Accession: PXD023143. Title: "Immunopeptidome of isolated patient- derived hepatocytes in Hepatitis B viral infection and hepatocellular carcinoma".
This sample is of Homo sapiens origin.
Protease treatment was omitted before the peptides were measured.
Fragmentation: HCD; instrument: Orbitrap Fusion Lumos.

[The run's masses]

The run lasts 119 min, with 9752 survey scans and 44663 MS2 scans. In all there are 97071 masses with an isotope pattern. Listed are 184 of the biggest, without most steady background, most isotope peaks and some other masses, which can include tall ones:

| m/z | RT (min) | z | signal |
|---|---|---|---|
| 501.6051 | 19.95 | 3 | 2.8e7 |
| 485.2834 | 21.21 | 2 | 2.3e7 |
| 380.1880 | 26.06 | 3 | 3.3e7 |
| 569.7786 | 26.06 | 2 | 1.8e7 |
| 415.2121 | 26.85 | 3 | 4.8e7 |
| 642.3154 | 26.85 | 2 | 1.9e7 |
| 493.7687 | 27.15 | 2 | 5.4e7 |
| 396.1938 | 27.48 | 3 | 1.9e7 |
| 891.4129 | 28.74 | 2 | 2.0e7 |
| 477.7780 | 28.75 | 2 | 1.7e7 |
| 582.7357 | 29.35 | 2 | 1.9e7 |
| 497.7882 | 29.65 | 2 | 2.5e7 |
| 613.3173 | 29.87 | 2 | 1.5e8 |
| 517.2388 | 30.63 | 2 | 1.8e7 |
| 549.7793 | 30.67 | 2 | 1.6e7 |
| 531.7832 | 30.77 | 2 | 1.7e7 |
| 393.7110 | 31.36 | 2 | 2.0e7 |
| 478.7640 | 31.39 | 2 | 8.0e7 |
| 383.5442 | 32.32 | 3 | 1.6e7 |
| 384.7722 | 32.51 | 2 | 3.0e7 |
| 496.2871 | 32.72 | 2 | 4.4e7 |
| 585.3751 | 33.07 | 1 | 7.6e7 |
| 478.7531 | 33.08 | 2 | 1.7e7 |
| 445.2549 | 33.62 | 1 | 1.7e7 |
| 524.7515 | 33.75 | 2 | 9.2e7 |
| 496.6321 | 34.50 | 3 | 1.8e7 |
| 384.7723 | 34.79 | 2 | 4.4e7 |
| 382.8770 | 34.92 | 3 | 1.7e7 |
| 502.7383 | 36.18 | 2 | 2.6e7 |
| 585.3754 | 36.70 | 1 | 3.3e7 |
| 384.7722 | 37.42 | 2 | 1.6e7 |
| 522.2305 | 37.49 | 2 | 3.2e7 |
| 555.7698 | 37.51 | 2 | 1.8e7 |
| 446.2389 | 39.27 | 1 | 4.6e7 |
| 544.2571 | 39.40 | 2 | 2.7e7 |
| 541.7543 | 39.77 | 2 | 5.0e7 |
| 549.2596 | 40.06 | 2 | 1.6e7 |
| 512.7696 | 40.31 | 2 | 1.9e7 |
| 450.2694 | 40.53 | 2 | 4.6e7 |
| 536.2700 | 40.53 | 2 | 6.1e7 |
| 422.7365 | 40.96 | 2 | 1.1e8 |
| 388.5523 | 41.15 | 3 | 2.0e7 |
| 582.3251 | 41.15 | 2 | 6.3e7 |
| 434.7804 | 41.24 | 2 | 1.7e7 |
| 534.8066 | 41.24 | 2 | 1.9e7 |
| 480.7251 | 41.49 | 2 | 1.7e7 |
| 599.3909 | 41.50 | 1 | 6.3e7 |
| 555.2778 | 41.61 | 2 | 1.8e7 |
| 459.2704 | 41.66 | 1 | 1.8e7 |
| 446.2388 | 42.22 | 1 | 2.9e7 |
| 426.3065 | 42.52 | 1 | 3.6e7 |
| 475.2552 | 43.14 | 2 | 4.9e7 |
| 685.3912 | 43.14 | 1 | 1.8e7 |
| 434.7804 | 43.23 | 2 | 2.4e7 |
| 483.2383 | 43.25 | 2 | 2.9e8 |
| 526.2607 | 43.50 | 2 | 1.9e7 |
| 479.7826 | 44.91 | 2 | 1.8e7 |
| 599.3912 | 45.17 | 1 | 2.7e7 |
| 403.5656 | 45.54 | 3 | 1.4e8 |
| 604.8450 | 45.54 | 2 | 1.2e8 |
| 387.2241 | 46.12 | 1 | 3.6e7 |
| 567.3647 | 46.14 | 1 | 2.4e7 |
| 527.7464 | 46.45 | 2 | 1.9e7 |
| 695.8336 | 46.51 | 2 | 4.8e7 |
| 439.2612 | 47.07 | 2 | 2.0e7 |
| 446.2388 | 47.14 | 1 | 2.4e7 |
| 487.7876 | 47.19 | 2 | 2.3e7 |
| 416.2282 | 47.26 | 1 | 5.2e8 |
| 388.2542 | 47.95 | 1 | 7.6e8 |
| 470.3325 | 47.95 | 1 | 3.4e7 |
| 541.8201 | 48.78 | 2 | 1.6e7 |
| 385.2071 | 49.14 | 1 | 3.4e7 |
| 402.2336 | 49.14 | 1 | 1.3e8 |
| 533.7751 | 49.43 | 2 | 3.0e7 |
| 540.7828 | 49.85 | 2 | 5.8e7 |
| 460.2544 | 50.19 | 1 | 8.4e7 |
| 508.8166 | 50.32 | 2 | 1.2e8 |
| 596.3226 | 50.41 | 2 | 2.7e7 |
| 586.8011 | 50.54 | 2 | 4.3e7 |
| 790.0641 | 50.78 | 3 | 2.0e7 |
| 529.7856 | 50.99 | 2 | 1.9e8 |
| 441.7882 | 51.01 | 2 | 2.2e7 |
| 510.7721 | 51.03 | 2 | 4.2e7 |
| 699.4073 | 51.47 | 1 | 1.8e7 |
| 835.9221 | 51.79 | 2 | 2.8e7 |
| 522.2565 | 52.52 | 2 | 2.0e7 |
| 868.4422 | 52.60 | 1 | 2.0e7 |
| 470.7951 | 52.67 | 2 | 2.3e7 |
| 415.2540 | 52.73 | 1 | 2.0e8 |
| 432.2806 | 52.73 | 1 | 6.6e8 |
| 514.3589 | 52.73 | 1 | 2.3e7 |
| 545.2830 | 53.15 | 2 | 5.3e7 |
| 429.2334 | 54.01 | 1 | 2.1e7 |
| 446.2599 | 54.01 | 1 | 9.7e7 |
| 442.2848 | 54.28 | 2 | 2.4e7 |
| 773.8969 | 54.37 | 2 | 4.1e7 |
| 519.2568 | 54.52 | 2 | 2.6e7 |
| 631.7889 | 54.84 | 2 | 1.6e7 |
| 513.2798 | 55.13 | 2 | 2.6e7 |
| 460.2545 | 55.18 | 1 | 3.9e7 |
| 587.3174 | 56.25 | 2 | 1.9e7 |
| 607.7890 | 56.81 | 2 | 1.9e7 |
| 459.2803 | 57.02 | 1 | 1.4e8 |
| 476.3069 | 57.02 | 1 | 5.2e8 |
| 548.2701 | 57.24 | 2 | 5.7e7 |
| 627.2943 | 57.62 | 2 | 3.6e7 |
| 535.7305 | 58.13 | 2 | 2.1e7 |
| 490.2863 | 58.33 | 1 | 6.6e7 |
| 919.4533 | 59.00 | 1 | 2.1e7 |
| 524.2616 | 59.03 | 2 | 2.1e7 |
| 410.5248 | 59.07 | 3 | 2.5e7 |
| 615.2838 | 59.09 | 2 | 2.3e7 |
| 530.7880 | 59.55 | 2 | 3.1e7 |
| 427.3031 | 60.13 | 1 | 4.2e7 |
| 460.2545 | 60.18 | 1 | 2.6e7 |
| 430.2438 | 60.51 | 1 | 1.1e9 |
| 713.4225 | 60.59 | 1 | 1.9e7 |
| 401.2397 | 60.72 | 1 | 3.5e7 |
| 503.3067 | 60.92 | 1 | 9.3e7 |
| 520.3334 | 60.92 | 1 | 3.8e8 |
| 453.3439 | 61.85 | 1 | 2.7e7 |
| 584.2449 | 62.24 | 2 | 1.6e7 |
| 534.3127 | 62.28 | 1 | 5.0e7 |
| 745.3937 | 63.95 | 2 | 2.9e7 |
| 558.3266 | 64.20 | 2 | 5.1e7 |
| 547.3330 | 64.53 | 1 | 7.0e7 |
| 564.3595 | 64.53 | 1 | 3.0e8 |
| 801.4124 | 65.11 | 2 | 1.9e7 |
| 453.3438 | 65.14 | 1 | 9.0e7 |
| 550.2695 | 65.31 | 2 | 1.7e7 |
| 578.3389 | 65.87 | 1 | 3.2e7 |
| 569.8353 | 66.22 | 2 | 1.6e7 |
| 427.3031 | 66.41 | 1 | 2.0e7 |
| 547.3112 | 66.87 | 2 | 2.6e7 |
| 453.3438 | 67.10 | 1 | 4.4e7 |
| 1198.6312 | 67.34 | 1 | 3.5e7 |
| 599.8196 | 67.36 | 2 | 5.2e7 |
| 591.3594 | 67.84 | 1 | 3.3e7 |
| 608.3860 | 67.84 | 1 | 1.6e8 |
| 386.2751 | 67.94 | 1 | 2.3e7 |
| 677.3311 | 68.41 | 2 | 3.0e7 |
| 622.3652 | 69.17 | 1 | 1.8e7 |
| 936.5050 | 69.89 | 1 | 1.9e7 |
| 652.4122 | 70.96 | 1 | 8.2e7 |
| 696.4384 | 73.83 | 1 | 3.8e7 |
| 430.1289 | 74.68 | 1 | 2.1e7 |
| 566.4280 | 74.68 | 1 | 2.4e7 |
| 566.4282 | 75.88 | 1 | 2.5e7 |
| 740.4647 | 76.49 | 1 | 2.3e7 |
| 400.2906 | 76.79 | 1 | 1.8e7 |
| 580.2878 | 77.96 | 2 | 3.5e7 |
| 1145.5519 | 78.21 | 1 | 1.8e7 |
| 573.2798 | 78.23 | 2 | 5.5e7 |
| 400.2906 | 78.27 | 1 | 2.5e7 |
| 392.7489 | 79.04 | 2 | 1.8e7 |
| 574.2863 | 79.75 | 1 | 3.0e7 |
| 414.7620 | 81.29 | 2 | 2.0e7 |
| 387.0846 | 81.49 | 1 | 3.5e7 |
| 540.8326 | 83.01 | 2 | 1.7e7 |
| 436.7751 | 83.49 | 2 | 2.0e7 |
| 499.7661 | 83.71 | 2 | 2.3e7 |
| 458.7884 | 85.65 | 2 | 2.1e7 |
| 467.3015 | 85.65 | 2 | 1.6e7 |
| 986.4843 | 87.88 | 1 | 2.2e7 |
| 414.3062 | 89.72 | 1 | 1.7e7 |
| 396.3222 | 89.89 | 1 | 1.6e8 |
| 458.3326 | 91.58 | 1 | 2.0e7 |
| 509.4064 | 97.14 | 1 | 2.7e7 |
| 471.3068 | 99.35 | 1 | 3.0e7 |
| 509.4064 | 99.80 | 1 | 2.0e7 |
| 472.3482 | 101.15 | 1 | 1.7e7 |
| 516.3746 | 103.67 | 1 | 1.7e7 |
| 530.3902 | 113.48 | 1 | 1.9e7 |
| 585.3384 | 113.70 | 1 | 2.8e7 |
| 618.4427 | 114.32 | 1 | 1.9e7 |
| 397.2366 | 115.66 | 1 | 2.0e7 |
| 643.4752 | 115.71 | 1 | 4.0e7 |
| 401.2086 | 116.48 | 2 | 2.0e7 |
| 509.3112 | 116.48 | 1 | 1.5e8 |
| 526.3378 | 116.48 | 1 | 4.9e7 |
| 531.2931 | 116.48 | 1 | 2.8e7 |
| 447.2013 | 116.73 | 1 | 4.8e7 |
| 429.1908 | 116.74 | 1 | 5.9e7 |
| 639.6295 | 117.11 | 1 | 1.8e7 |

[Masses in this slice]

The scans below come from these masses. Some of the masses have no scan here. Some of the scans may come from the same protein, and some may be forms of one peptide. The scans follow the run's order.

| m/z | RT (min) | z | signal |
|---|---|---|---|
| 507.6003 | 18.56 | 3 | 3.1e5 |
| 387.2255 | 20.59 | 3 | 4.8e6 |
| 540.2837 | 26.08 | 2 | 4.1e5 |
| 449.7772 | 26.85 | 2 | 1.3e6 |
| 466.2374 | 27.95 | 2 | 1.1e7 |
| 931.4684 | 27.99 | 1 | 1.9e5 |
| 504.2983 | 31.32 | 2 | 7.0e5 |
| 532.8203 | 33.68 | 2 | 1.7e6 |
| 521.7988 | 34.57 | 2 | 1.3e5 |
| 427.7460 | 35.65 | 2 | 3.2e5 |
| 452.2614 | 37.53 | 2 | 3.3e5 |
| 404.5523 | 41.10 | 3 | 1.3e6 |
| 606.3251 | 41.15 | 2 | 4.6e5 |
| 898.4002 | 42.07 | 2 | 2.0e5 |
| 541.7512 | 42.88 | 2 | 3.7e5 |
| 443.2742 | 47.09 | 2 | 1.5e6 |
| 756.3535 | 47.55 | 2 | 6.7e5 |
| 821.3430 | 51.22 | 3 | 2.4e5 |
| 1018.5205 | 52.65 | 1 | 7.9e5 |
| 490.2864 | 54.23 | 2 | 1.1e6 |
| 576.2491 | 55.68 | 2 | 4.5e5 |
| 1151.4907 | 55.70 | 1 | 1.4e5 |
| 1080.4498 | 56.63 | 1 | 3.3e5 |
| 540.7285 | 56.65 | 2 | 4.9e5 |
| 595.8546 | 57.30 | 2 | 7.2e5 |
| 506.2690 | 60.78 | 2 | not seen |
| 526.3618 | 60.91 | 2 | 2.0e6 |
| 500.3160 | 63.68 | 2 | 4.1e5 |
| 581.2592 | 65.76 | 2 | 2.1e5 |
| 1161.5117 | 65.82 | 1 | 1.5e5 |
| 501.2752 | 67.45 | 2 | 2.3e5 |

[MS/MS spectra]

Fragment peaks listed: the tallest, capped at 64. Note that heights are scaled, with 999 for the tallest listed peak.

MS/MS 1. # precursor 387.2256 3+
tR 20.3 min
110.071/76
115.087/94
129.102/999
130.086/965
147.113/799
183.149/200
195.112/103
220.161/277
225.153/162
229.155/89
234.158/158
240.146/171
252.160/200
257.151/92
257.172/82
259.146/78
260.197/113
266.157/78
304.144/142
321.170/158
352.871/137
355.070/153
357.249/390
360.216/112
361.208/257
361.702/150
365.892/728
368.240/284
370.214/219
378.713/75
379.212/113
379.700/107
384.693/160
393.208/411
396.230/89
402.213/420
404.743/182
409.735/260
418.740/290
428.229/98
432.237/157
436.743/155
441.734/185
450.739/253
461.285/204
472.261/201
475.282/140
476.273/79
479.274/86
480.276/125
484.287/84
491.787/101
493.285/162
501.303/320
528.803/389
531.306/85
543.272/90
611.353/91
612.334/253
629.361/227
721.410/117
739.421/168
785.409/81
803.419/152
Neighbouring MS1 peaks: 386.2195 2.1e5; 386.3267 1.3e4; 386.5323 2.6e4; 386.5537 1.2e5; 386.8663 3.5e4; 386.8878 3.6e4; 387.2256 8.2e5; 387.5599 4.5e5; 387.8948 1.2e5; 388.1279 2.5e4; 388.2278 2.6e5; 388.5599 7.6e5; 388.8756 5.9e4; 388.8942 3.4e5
Marked peaks: 129.102 is y1-H2O; 130.086 is y1-NH3; 147.113 is y1; 365.892 is precursor-CH4SO^3+; 402.213 is b7^2+; 393.208 is b7-H2O^2+; 357.249 is y3; 501.303 is y5; 368.240 is b3-CH4SO; 612.334 is y6-NH3; 450.739 is b8^2+; 629.361 is y6; 441.734 is b8-H2O^2+; 240.146 is b2-CH4SO; 739.421 is b7-CH4SO; 432.237 is b3; 803.419 is b7; 304.144 is b2; 260.197 is y2; 257.151 is b4-H2O^2+; 611.353 is y6-H2O; 531.306 is b4; 785.409 is b7-H2O; 266.157 is b4^2+
Match: RM(ox)KVQGSPLK (almost certain, 99%)

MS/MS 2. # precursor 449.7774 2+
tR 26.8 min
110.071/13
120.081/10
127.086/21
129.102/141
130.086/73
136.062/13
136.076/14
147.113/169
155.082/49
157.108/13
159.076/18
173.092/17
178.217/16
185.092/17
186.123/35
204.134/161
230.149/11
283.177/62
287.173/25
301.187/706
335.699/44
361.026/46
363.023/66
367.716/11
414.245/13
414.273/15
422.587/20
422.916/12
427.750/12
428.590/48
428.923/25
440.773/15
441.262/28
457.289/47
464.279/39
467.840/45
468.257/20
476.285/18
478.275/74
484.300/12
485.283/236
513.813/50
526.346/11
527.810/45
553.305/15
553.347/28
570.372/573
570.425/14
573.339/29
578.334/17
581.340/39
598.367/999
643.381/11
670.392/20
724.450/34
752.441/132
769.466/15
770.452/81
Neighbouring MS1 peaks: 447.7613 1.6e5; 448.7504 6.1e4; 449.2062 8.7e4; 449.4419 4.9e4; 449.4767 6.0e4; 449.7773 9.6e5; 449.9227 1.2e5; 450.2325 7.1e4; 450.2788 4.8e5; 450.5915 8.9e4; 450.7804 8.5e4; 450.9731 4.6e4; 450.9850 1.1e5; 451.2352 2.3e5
Marked peaks: 598.367 is b6; 301.187 is y3; 570.372 is a6; 485.283 is b5; 147.113 is y1; 204.134 is y2; 129.102 is y1-H2O; 752.441 is b8; 130.086 is y1-NH3; 283.177 is y3-H2O; 155.082 is int(PG); 457.289 is a5; 581.340 is b6-NH3; 186.123 is y2-H2O; 724.450 is a8; 441.262 is precursor-NH3^2+; 127.086 is int(PG-CO); 468.257 is b5-NH3; 159.076 is int(GT); 173.092 is int(TA); 440.773 is precursor-H2O^2+; 414.273 is y4; 414.245 is b4; 643.381 is y7; 367.716 is b8-H2O^2+
Match: RVGTALPGK (almost certain, 99%)

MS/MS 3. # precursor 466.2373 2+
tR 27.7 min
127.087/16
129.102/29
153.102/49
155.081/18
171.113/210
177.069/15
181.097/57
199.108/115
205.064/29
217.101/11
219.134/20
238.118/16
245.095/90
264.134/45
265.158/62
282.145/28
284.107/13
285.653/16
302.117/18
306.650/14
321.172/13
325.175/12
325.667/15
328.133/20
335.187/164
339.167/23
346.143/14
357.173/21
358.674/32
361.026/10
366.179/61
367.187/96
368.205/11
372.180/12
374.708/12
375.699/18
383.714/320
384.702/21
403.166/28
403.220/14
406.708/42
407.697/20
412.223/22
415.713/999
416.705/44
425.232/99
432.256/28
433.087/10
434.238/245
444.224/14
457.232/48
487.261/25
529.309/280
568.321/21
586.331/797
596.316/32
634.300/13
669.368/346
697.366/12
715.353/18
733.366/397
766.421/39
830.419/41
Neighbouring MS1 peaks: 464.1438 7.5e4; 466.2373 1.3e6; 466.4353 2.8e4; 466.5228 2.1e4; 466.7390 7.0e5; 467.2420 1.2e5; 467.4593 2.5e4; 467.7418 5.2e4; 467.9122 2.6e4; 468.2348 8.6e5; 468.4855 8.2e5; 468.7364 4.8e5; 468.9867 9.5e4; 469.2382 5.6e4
Marked peaks: 415.713 is y8^2+; 586.331 is y6; 733.366 is y7; 669.368 is y7-CH4SO; 383.714 is y8-CH4SO^2+; 529.309 is y5; 434.238 is precursor-CH4SO^2+; 171.113 is a2; 335.187 is y7-CH4SO^2+; 199.108 is b2; 367.187 is y7^2+; 245.095 is int(PM(ox)); 265.158 is y5^2+; 181.097 is b2-H2O; 457.232 is precursor-H2O^2+; 406.708 is y8-H2O^2+; 830.419 is y8; 766.421 is y8-CH4SO; 358.674 is y7-NH3^2+; 205.064 is int(M(ox)G); 403.166 is b4; 282.145 is b3-CH4SO; 432.256 is y4; 339.167 is b4-CH4SO; 568.321 is y6-H2O; 357.173 is b7^2+; 219.134 is y2; 328.133 is b3-H2O; 407.697 is b8^2+; 155.081 is int(GP); 302.117 is int(PM(ox)G); 715.353 is y7-H2O; 127.087 is int(GP-CO); 177.069 is int(M(ox)G-CO); 346.143 is b3; 368.205 is int(GPGR); 217.101 is int(PM(ox)-CO)
Match: TPM(ox)GPGRTV (almost certain, 99%)

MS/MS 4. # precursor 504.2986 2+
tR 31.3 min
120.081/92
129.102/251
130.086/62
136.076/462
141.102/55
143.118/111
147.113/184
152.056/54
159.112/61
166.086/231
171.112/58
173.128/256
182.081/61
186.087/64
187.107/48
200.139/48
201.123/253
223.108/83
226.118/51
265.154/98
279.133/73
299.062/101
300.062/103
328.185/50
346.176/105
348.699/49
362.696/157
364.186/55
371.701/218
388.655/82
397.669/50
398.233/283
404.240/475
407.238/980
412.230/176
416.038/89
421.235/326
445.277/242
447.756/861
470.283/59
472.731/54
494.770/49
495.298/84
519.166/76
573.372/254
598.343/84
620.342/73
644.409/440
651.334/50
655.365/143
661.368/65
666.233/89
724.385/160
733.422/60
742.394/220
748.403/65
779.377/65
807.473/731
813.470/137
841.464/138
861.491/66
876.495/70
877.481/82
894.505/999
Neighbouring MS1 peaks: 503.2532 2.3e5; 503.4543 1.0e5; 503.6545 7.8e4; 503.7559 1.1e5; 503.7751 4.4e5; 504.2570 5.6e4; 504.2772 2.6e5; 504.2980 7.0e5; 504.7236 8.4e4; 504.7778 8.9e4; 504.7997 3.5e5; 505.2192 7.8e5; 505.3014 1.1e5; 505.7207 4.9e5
Marked peaks: 894.505 is y8; 447.756 is y8^2+; 807.473 is y7; 404.240 is y7^2+; 136.076 is imm(Y); 644.409 is y6; 173.128 is a2; 573.372 is y5; 201.123 is b2; 129.102 is y1-H2O; 445.277 is y4; 147.113 is y1; 143.118 is int(GL-CO); 346.176 is b3-H2O; 495.298 is precursor-H2O^2+; 877.481 is y8-NH3; 620.342 is b6; 876.495 is y8-H2O; 861.491 is b8; 130.086 is y1-NH3; 733.422 is b7; 171.112 is int(GL); 364.186 is b3; 200.139 is int(AK)
Match: ISYAKGLQK (almost certain, 99%)
Probably mixed in: GQRKGAGSVF [z=2] - 166.086 is y1; 186.087 is b2; 265.154 is y2; 470.283 is b4; 598.343 is b6; 655.365 is b7; 742.394 is b8; 841.464 is b9

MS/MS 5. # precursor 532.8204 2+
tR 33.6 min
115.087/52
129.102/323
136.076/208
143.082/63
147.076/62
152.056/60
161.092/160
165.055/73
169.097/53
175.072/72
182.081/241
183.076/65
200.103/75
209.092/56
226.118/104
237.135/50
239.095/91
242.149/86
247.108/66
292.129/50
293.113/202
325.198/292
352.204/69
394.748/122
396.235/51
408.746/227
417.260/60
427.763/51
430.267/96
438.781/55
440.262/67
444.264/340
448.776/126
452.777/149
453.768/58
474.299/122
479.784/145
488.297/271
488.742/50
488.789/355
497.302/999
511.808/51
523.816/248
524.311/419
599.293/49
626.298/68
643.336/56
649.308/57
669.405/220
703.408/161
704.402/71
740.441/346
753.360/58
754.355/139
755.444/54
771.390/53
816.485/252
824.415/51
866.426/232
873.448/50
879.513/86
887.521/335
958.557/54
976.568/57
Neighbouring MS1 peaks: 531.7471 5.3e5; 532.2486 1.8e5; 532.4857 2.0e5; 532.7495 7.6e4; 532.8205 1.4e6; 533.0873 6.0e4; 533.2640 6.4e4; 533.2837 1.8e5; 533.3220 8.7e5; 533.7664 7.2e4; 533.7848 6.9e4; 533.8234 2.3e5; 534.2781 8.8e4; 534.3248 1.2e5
Marked peaks: 497.302 is y10^2+; 524.311 is precursor-NH3^2+; 488.789 is y10-NH3^2+; 740.441 is y8; 444.264 is b9-NH3^2+; 887.521 is b9-NH3; 325.198 is b3; 488.297 is b10^2+; 816.485 is b8-NH3; 523.816 is precursor-H2O^2+; 408.746 is b8-NH3^2+; 669.405 is y7; 161.092 is y2; 452.777 is b9^2+; 479.784 is b10-NH3^2+; 448.776 is y9^2+; 879.513 is y9-NH3; 352.204 is b7-NH3^2+; 440.262 is y9-NH3^2+; 143.082 is y2-H2O; 417.260 is b8^2+; 976.568 is y10-NH3; 958.557 is b10-NH3; 169.097 is b2; 396.235 is b4
Match: APRAPRALAAA (almost certain, 98%)

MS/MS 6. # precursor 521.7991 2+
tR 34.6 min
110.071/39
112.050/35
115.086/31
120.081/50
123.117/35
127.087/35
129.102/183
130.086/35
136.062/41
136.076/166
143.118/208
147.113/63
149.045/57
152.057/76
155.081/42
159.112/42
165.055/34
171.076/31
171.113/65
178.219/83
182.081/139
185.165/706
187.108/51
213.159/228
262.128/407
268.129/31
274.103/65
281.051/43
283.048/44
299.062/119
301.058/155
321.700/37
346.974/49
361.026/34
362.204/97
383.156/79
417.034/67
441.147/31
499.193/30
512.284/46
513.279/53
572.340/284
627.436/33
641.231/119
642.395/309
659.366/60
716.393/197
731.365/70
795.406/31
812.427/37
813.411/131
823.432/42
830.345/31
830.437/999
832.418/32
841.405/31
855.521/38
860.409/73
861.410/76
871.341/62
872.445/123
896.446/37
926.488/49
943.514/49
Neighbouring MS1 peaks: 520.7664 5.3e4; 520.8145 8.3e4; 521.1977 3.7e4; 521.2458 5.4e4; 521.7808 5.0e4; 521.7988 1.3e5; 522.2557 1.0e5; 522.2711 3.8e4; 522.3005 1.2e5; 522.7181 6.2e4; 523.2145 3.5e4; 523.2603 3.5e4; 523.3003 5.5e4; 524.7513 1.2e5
Marked peaks: 830.437 is y8; 185.165 is a2; 572.340 is y5; 213.159 is b2; 716.393 is y7; 129.102 is y1-H2O; 813.411 is y8-NH3; 362.204 is y3; 147.113 is y1; 659.366 is y6; 943.514 is y9; 926.488 is y9-NH3; 812.427 is y8-H2O; 130.086 is y1-NH3
Match: VINGSPISQK (almost certain, 99%)

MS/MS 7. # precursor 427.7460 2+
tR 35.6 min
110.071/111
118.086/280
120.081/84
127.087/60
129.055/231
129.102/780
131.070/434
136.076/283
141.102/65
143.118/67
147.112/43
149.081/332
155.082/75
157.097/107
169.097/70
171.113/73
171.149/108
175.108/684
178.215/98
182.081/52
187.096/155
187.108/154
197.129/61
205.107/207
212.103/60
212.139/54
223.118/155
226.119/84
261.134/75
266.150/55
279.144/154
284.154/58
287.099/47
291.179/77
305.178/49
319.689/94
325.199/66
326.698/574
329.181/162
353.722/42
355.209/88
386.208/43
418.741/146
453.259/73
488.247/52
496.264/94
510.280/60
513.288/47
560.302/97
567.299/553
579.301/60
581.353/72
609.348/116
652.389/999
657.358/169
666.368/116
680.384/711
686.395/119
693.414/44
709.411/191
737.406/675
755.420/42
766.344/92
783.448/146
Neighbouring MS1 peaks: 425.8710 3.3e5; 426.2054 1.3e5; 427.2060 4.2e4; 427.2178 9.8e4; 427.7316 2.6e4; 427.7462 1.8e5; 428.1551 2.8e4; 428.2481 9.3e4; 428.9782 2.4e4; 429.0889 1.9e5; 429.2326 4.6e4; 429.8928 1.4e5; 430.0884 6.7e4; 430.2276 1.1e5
Marked peaks: 652.389 is a7; 680.384 is b7; 175.108 is y2; 737.406 is b8; 567.299 is b6; 118.086 is y1; 709.411 is a8; 783.448 is y8; 418.741 is precursor-H2O^2+; 686.395 is y7; 609.348 is int(PRQGGL); 157.097 is y2-H2O; 496.264 is int(PRQGG); 453.259 is b4; 169.097 is b2; 325.199 is b3; 141.102 is a2; 510.280 is b5; 284.154 is b6^2+
Match: APRQGGLGV (almost certain, 99%)

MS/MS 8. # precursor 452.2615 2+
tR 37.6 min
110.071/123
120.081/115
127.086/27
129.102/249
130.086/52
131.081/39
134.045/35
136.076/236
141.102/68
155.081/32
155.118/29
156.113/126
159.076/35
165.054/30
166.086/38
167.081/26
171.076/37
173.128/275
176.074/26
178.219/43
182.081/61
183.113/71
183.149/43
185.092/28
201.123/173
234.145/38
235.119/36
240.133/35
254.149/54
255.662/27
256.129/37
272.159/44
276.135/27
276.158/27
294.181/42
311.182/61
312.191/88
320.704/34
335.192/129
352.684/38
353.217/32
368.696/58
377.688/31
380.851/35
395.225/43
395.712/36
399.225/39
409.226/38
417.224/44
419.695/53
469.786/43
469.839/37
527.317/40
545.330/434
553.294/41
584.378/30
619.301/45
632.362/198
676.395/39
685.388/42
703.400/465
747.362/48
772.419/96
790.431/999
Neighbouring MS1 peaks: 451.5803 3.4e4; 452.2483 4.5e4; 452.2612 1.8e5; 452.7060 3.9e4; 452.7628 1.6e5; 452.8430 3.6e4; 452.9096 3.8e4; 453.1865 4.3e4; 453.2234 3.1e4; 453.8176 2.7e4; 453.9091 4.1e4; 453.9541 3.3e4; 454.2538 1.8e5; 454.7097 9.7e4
Marked peaks: 790.431 is y8; 703.400 is y7; 545.330 is y5; 173.128 is a2; 129.102 is y1-H2O; 632.362 is y6; 201.123 is b2; 335.192 is y3; 772.419 is y8-H2O; 312.191 is int(PLT); 183.113 is b2-H2O; 254.149 is b3-H2O; 130.086 is y1-NH3; 272.159 is b3; 294.181 is int(PLT-H2O); 685.388 is y7-H2O; 527.317 is y5-H2O; 399.225 is int(SPLT); 131.081 is int(SA-CO); 234.145 is y2; 256.129 is int(ASP); 159.076 is int(SA); 185.092 is int(SP); 167.081 is int(SP-H2O)
Match: ISASPLTSK (almost certain, 99%)

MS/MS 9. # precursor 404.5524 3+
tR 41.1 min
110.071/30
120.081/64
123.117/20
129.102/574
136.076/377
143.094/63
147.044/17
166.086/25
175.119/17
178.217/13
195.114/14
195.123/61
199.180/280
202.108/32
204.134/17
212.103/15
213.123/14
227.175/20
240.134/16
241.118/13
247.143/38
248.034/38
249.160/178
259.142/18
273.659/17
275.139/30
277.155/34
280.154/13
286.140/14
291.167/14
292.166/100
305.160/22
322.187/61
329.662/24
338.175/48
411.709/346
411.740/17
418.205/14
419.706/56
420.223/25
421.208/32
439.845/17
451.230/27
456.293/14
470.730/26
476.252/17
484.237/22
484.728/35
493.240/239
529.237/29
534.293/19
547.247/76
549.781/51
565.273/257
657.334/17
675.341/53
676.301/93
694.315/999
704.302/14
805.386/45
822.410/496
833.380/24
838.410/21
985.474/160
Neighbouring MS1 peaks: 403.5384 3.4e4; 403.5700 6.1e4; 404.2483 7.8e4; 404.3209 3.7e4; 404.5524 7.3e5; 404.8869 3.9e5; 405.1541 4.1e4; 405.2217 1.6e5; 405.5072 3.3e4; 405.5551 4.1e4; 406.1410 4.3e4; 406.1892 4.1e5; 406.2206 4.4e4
Marked peaks: 694.315 is y5; 822.410 is y6; 136.076 is imm(Y); 411.709 is y6^2+; 199.180 is a2; 565.273 is y4; 493.240 is y7^2+; 249.160 is int(IY-CO); 985.474 is y7; 292.166 is int(YK); 676.301 is y5-H2O; 120.081 is imm(F); 322.187 is y2; 549.781 is y8^2+; 805.386 is y6-NH3; 484.728 is y7-NH3^2+; 277.155 is int(IY); 421.208 is int(YKE); 529.237 is int(ENER); 451.230 is y3; 166.086 is y1; 305.160 is y2-NH3; 484.237 is y7-H2O^2+; 227.175 is b2; 534.293 is int(IYKE)
Match: IIYKENERF (almost certain, 99%)

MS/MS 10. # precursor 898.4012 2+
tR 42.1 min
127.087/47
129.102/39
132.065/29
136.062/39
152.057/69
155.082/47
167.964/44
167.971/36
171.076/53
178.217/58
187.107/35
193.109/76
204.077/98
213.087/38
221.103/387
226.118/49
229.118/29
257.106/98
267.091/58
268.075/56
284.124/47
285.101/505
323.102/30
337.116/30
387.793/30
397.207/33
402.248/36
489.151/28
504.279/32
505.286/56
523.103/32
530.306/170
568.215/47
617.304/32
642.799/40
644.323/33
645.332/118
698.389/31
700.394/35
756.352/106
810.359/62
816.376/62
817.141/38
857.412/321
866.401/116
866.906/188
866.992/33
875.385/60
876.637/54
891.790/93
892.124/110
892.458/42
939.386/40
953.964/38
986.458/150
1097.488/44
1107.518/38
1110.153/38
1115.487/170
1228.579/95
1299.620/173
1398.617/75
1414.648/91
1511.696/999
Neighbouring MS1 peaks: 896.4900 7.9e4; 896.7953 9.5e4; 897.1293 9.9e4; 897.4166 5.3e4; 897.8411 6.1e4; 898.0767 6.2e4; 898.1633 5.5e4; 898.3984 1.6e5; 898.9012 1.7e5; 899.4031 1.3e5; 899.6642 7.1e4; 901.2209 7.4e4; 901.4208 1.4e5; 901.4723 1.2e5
Marked peaks: 1511.696 is y13; 285.101 is b2; 221.103 is b2-CH4SO; 857.412 is y7; 866.906 is precursor-CH4SO^2+ iso1; 1299.620 is y11; 530.306 is y4; 1115.487 is y9; 986.458 is y8; 645.332 is y5; 866.401 is precursor-CH4SO^2+; 756.352 is y13^2+; 257.106 is a2; 1228.579 is y10; 1414.648 is y12; 816.376 is y14-NH3^2+; 875.385 is b8-CH4SO; 267.091 is b2-H2O; 568.215 is b5; 284.124 is int(PDA); 1097.488 is y9-H2O; 939.386 is b8; 213.087 is int(PD); 402.248 is y3; 397.207 is int(PDAL); 617.304 is b6-CH4SO
Match: M(ox)HPDALEEPDDQNRI (almost certain, 99%)

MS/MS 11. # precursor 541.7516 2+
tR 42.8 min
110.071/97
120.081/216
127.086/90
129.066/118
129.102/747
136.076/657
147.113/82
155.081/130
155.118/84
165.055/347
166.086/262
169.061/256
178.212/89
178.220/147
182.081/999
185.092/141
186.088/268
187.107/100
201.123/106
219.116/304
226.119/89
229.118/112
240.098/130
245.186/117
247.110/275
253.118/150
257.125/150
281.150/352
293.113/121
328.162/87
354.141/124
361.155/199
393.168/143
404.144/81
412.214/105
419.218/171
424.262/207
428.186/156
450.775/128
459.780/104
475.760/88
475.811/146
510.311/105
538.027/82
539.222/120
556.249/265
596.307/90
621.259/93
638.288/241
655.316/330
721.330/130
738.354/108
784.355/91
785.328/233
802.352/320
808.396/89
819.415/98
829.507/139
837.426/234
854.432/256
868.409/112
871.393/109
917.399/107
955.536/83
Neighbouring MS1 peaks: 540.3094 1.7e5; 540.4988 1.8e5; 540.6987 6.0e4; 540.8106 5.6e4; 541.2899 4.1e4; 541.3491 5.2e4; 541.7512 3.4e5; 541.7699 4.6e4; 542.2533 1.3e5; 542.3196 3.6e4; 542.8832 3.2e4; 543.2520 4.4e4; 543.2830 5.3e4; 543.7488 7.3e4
Marked peaks: 182.081 is y1; 136.076 is imm(Y); 281.150 is y2; 655.316 is b6; 802.352 is b7; 186.088 is b2; 556.249 is b5; 169.061 is b2-NH3; 638.288 is b6-NH3; 837.426 is b8-CH4SO; 785.328 is b7-NH3; 361.155 is int(NVM(ox)); 428.186 is y3; 539.222 is b5-NH3; 738.354 is b7-CH4SO
Match: GQQQNVM(ox)VY (almost certain, 99%)

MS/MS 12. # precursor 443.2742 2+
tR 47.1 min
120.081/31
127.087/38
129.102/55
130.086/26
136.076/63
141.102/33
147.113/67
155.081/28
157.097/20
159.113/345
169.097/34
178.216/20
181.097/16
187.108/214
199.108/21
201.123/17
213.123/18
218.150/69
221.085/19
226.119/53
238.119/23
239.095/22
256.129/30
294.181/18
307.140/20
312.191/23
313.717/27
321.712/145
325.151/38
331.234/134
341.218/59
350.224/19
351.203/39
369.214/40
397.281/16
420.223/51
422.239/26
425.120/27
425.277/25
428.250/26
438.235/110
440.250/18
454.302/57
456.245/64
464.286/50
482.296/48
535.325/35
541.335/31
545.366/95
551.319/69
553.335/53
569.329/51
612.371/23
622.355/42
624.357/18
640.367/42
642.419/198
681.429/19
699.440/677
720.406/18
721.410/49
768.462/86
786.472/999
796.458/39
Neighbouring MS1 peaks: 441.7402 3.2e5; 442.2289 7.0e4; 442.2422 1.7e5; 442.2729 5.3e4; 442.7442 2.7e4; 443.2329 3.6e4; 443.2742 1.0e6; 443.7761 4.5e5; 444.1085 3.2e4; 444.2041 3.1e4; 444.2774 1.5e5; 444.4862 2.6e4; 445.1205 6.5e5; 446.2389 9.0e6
Marked peaks: 786.472 is y8; 699.440 is y7; 159.113 is a2; 187.108 is b2; 642.419 is y6; 321.712 is y6^2+; 331.234 is y3; 545.366 is y5; 768.462 is y8-H2O; 218.150 is y2; 147.113 is y1; 341.218 is y7-H2O^2+; 129.102 is y1-H2O; 226.119 is b3-H2O; 369.214 is int(GPTL); 127.087 is int(GP-CO); 169.097 is b2-H2O; 256.129 is int(GPT); 155.081 is int(GP); 130.086 is y1-NH3; 425.277 is int(PTLL); 238.119 is int(GPT-H2O); 312.191 is int(PTL); 199.108 is int(PT); 350.224 is y7^2+; 681.429 is y7-H2O; 294.181 is int(PTL-H2O); 201.123 is y2-NH3; 181.097 is int(PT-H2O)
Match: VSGPTLLAK (almost certain, 99%)

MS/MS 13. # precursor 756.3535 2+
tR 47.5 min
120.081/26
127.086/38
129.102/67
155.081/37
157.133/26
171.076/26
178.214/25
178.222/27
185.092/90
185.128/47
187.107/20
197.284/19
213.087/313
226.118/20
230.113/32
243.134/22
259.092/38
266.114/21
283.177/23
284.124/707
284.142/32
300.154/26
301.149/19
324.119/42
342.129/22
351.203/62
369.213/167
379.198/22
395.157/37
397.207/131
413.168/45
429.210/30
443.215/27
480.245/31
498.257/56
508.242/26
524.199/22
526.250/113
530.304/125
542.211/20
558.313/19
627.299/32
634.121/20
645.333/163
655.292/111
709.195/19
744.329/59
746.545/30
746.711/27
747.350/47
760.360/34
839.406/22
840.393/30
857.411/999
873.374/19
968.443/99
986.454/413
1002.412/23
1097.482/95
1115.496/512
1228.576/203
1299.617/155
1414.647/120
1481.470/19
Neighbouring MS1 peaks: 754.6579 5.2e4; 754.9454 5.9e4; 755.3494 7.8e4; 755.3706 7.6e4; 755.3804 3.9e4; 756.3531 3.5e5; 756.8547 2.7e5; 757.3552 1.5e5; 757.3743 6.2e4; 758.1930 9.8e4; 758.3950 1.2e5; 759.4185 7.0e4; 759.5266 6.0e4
Compared with scan 10, the neutral mass is about 284.10 Da lighter. Shared peaks include scan 10's y4, y5, y7, y8, y9, y10, y11 and y12. Shifted by that mass: scan 10's b5 to 284.124 (b3 here), b8 to 655.292 (b6 here).
Marked peaks: 857.411 is y7; 284.124 is b3; 1115.496 is y9; 986.454 is y8; 213.087 is b2; 1228.576 is y10; 369.213 is a4; 645.333 is y5; 1299.617 is y11; 397.207 is b4; 530.304 is y4; 1414.647 is y12; 526.250 is b5; 655.292 is b6; 968.443 is y8-H2O; 1097.482 is y9-H2O; 185.092 is a2; 498.257 is a5; 185.128 is int(AL); 747.350 is precursor-H2O^2+; 324.119 is int(EPD-H2O); 259.092 is int(EE); 760.360 is y6; 627.299 is a6; 429.210 is y7^2+; 443.215 is int(ALEE); 300.154 is int(DAL); 157.133 is int(AL-CO); 508.242 is b5-H2O; 243.134 is int(LE); 839.406 is y7-H2O; 379.198 is b4-H2O; 342.129 is int(EPD); 266.114 is b3-H2O
Match: PDALEEPDDQNRI (almost certain, 99%)

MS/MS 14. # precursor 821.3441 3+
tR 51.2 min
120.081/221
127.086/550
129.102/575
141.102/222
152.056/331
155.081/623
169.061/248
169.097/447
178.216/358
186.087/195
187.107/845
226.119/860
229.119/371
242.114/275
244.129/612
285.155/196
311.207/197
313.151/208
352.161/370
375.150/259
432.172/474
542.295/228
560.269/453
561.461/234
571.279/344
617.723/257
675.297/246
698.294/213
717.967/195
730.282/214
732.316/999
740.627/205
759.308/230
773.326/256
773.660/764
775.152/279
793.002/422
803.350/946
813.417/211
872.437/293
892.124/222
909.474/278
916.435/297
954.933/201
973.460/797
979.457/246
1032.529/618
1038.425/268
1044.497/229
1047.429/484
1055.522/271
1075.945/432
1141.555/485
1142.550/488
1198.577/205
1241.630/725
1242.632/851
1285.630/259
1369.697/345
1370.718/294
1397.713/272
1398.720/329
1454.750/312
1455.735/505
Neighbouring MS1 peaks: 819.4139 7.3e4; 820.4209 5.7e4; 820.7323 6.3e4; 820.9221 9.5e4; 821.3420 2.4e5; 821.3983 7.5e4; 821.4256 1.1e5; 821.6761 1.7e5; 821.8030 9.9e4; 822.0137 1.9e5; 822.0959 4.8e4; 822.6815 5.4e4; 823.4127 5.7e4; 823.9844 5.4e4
Marked peaks: none
Match: unassigned

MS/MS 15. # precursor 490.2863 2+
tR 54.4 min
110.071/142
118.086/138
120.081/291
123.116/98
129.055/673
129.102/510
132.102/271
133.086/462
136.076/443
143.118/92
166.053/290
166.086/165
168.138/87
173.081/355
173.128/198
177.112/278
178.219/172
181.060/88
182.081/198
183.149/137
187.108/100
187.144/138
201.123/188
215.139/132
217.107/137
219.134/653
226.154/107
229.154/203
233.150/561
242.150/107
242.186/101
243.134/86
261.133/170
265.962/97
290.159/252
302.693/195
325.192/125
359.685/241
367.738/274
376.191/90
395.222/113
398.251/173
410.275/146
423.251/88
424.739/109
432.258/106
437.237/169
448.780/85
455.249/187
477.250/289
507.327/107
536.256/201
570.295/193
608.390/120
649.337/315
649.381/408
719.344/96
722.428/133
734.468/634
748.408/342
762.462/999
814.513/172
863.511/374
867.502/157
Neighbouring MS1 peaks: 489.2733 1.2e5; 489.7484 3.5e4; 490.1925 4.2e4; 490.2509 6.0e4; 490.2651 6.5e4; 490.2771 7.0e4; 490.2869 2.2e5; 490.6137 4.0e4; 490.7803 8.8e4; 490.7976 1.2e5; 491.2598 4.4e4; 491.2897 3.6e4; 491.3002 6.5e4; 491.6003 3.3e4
Marked peaks: 166.053 is y1; 302.693 is b6^2+; 570.295 is y5; 814.513 is b8; 410.275 is b4; 215.139 is y2-CH4SO; 226.154 is b2; 507.327 is b5; 376.191 is y3
Match: KPALPPPLM(ox) (highly likely, 90%)

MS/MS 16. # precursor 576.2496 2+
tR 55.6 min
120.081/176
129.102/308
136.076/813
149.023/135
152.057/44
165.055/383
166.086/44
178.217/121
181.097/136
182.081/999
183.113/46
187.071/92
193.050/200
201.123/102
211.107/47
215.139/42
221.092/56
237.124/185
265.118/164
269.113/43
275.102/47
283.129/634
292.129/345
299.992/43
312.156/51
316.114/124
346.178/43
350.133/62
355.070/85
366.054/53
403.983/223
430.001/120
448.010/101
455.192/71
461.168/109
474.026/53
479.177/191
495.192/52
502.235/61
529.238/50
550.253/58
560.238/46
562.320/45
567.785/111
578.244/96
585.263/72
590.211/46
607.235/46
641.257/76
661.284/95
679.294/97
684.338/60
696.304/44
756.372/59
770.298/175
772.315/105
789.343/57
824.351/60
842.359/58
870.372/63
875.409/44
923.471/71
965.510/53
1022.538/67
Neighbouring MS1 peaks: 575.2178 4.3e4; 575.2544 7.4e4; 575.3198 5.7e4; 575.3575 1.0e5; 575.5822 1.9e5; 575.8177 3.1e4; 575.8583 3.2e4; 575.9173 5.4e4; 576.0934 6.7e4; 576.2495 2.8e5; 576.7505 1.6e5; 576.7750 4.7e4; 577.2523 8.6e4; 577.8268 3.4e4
Marked peaks: 182.081 is y1; 136.076 is imm(Y); 283.129 is y2; 292.129 is b2; 479.177 is int(YGEE); 770.298 is b6; 265.118 is y2-H2O; 316.114 is int(GEE); 201.123 is int(VT); 679.294 is y6-H2O; 187.071 is int(GE); 641.257 is b5; 455.192 is b3; 350.133 is int(YGE); 842.359 is y7-H2O; 221.092 is int(YG); 495.192 is b4-NH3; 275.102 is b2-NH3; 183.113 is int(VT-H2O)
Match: YQYGEEVTY (almost certain, 99%)

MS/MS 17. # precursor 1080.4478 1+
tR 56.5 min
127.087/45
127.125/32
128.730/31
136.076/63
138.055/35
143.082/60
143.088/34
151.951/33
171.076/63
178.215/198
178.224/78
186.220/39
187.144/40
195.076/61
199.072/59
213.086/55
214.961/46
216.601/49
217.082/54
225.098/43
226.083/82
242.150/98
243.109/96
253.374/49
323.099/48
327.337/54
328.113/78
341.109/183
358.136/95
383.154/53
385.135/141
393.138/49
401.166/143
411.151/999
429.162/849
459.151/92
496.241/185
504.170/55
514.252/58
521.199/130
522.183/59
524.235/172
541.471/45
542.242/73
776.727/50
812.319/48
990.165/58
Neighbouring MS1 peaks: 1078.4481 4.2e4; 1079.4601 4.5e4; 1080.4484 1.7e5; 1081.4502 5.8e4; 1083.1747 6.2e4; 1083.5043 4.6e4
Marked peaks: 411.151 is y3; 429.162 is b4; 524.235 is b5-H2O; 401.166 is a4; 521.199 is y4-H2O; 242.150 is int(LQ); 243.109 is int(QN); 358.136 is int(QND); 328.113 is b3; 542.242 is b5; 136.076 is imm(Y); 522.183 is y4-NH3; 199.072 is int(TD-H2O); 514.252 is a5; 213.086 is b2; 217.082 is int(TD); 393.138 is y3-H2O
Match: (pyro)-QTDTLQNDY (almost certain, 99%)

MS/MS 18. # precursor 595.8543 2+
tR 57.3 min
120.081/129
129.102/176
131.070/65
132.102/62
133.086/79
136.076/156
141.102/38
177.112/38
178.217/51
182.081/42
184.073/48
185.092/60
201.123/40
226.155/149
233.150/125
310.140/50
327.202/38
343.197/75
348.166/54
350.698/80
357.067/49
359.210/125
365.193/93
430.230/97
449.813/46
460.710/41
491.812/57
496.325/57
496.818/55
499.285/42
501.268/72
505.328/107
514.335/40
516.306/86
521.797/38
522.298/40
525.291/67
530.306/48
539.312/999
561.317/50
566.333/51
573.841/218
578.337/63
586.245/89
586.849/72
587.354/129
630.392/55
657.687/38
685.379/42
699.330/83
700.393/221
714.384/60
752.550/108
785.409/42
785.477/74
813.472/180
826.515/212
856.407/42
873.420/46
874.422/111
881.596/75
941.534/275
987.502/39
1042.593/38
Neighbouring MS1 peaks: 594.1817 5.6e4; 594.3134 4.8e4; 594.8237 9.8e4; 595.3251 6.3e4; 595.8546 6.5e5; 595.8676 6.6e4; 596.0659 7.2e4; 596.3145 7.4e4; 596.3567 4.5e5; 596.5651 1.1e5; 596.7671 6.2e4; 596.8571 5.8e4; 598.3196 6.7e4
Marked peaks: 941.534 is b8-NH3; 700.393 is b6-NH3; 826.515 is y7; 813.472 is b7-NH3; 233.150 is y2; 359.210 is b6^2+; 365.193 is b3; 350.698 is b6-NH3^2+; 343.197 is y3-H2O; 586.849 is precursor-H2O^2+; 132.102 is y1; 491.812 is y8^2+; 630.392 is y5; 348.166 is b3-NH3; 561.317 is b5; 530.306 is b9^2+; 522.298 is b9-NH3^2+ iso1; 521.797 is b9-NH3^2+
Match: (pyro)-QPRPVRIQTL (highly likely, 95%)

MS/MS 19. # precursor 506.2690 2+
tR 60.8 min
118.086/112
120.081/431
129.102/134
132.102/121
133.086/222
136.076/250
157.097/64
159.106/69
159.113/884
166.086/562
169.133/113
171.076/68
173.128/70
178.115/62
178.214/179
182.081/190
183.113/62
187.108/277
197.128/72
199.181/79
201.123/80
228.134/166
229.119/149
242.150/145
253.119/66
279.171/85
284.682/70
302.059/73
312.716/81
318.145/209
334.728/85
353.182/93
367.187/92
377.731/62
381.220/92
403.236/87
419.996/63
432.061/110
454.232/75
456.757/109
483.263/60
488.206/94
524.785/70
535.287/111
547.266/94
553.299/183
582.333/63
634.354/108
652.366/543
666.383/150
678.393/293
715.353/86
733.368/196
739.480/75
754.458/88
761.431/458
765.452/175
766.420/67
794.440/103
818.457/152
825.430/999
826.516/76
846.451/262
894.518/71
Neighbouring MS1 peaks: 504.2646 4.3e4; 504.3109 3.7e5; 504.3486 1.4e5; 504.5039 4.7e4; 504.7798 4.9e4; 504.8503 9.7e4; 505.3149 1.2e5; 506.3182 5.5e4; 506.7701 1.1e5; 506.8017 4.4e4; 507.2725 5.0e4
Marked peaks: 825.430 is y7; 159.113 is a2; 166.086 is y1; 761.431 is y7-CH4SO; 120.081 is imm(F); 678.393 is y6; 187.108 is b2; 846.451 is b8; 733.368 is b7; 818.457 is a8; 547.266 is b5; 367.187 is b7^2+; 715.353 is b7-H2O; 279.171 is y2; 201.123 is int(SL); 173.128 is int(SL-CO); 582.333 is b6-CH4SO; 183.113 is int(SL-H2O)
Match: SVM(ox)GRVSLF (almost certain, 99%)

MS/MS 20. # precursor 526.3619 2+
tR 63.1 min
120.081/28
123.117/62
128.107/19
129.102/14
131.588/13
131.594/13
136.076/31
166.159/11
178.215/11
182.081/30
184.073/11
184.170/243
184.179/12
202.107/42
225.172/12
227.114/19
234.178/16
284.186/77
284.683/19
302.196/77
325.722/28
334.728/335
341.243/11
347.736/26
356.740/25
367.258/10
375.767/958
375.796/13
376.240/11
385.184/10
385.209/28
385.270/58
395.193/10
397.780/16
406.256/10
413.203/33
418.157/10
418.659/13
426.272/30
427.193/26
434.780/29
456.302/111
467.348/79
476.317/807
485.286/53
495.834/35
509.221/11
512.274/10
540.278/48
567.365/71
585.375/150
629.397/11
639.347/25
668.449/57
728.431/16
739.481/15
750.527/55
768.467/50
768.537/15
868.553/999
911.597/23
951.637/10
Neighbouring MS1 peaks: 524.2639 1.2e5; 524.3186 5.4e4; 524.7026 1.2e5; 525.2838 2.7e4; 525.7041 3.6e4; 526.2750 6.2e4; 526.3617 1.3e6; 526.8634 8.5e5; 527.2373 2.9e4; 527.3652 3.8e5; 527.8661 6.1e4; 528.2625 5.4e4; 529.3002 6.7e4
Marked peaks: none
Match: no peptide assigned

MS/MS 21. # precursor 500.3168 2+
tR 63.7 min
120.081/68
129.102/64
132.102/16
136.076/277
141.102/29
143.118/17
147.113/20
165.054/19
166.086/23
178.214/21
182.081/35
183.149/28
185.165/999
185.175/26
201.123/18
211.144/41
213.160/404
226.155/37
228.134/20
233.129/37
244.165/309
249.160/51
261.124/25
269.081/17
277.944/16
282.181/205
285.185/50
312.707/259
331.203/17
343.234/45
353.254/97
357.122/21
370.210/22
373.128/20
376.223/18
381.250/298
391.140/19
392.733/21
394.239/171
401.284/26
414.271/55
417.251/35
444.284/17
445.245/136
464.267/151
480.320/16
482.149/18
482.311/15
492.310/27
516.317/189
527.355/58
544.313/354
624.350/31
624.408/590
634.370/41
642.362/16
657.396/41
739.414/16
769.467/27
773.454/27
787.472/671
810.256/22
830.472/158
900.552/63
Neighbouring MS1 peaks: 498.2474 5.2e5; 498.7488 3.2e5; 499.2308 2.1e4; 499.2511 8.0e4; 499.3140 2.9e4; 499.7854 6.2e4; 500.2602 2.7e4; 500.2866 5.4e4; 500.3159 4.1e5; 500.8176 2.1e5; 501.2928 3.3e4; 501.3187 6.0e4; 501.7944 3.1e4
Marked peaks: 185.165 is a2; 787.472 is y7; 624.408 is y6; 213.160 is b2; 244.165 is y2; 381.250 is int(PLAV); 136.076 is imm(Y); 312.707 is y6^2+; 282.181 is int(PLA); 394.239 is y7^2+; 445.245 is int(YPLA); 129.102 is y1-H2O; 900.552 is y8; 527.355 is y5; 414.271 is y4; 343.234 is y3; 211.144 is int(PL); 657.396 is b6; 226.155 is y2-H2O; 233.129 is int(YP-CO); 183.149 is int(PL-CO); 261.124 is int(YP); 147.113 is y1; 376.223 is b3
Match: VIYPLAVPK (almost certain, 99%)

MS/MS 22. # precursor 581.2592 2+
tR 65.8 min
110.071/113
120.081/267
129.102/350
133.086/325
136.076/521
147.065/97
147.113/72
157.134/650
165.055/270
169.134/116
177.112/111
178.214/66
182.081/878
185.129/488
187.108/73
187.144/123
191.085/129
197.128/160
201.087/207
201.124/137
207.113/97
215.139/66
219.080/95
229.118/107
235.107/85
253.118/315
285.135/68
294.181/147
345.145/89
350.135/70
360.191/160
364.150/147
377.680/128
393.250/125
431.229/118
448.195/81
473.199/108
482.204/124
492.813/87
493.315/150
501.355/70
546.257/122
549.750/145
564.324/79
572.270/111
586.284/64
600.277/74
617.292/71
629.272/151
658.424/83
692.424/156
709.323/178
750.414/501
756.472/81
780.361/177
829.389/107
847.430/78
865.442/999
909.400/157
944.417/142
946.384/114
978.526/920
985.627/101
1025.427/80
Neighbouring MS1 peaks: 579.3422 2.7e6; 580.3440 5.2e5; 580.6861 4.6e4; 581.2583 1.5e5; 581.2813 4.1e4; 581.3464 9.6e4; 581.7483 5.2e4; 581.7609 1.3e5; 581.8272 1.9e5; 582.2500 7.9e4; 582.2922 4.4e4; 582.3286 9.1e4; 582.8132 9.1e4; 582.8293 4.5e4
Marked peaks: 182.081 is y1; 136.076 is imm(Y); 253.118 is y2; 120.081 is imm(F); 709.323 is b6; 780.361 is b7; 360.191 is int(PVY); 909.400 is b8; 364.150 is y3-H2O; 546.257 is b5; 431.229 is int(PVYA); 207.113 is a2; 235.107 is b2; 350.135 is b3
Match: FSDPVYAEAY (almost certain, 99%)
Probably mixed in: ALLDGSNVVFK [z=2] - 147.113 is y1; 185.129 is b2; 294.181 is y2; 393.250 is y3; 750.414 is y7; 865.442 is y8; 978.526 is y9

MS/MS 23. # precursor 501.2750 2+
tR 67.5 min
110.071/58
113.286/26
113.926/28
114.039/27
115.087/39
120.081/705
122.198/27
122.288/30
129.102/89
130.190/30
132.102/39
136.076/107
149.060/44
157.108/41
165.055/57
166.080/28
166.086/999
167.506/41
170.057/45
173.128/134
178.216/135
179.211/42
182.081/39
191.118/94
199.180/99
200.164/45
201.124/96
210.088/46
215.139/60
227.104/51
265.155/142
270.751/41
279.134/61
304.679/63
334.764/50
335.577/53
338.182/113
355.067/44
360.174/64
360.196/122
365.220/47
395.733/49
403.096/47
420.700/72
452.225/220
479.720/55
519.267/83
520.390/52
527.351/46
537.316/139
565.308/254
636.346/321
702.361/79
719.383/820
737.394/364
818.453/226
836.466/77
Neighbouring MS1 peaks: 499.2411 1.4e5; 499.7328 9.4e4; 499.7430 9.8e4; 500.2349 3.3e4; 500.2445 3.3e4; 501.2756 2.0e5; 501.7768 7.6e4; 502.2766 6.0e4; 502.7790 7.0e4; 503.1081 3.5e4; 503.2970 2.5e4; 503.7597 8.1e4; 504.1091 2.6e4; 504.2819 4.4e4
Marked peaks: 166.086 is y1; 719.383 is b7-H2O; 120.081 is imm(F); 737.394 is b7; 636.346 is b6; 565.308 is b5; 818.453 is b8-H2O; 452.225 is b4; 265.155 is y2; 537.316 is a5; 173.128 is a2; 360.196 is b7-H2O^2+; 338.182 is b3; 201.124 is b2; 836.466 is b8; 110.071 is imm(H)
Match: SLHNLATVF (almost certain, 99%)

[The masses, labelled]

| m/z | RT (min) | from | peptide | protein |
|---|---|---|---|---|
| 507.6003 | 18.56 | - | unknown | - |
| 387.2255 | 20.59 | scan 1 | RM(ox)KVQGSPLK | AKAP12 |
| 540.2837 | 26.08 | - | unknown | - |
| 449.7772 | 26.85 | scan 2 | RVGTALPGK | GBE1 |
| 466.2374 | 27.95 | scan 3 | TPM(ox)GPGRTV | LGALS8 |
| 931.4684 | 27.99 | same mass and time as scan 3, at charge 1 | TPM(ox)GPGRTV | LGALS8 |
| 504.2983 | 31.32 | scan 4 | ISYAKGLQK | NOSTRIN |
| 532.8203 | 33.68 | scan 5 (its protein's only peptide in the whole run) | APRAPRALAAA | SLC25A1 (rests on one peptide) |
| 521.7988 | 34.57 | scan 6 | VINGSPISQK | CFH |
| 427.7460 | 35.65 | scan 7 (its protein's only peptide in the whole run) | APRQGGLGV | CCDC184 (rests on one peptide) |
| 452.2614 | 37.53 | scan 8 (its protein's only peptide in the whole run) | ISASPLTSK | NBAS (rests on one peptide) |
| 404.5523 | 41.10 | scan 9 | IIYKENERF | CFH |
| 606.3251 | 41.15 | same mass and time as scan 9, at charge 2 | IIYKENERF | CFH |
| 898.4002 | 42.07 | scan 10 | M(ox)HPDALEEPDDQNRI | FCGR2B |
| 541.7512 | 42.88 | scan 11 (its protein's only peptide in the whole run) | GQQQNVM(ox)VY | NFYB (rests on one peptide) |
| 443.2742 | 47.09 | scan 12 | VSGPTLLAK | L3HYPDH |
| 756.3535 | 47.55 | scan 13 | PDALEEPDDQNRI | FCGR2B |
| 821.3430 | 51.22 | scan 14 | unknown | - |
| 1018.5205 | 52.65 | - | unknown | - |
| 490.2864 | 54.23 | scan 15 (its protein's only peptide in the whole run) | KPALPPPLM(ox) | HPSE (rests on one peptide) |
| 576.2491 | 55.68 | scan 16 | YQYGEEVTY | CFH |
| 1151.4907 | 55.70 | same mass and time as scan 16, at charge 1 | YQYGEEVTY | CFH |
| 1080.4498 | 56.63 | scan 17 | (pyro)-QTDTLQNDY | ETS1 |
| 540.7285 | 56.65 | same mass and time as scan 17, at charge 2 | (pyro)-QTDTLQNDY | ETS1 |
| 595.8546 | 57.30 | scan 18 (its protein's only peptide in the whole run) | (pyro)-QPRPVRIQTL | ZBTB20 (rests on one peptide) |
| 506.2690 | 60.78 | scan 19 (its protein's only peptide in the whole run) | SVM(ox)GRVSLF | RDH16 (rests on one peptide) |
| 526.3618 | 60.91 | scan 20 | unknown | - |
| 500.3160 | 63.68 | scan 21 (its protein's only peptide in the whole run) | VIYPLAVPK | ZMYND12 (rests on one peptide) |
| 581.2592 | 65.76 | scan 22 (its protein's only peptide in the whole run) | FSDPVYAEAY | COPB1 (rests on one peptide) |
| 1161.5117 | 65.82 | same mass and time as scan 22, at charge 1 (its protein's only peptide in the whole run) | FSDPVYAEAY | COPB1 (rests on one peptide) |
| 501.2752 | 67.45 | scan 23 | SLHNLATVF | ABR (or a close relative) |

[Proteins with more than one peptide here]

- Scans 6, 9 and 16: 3 peptides of Complement factor H (CFH, P08603). These scans cover residues 215-233 and 949-957 of its 1231 residues.
- Scans 10 and 13: 2 peptides of Low affinity immunoglobulin gamma Fc region receptor II-b (FCGR2B, P31994). These scans cover residues 296-310 of its 310 residues.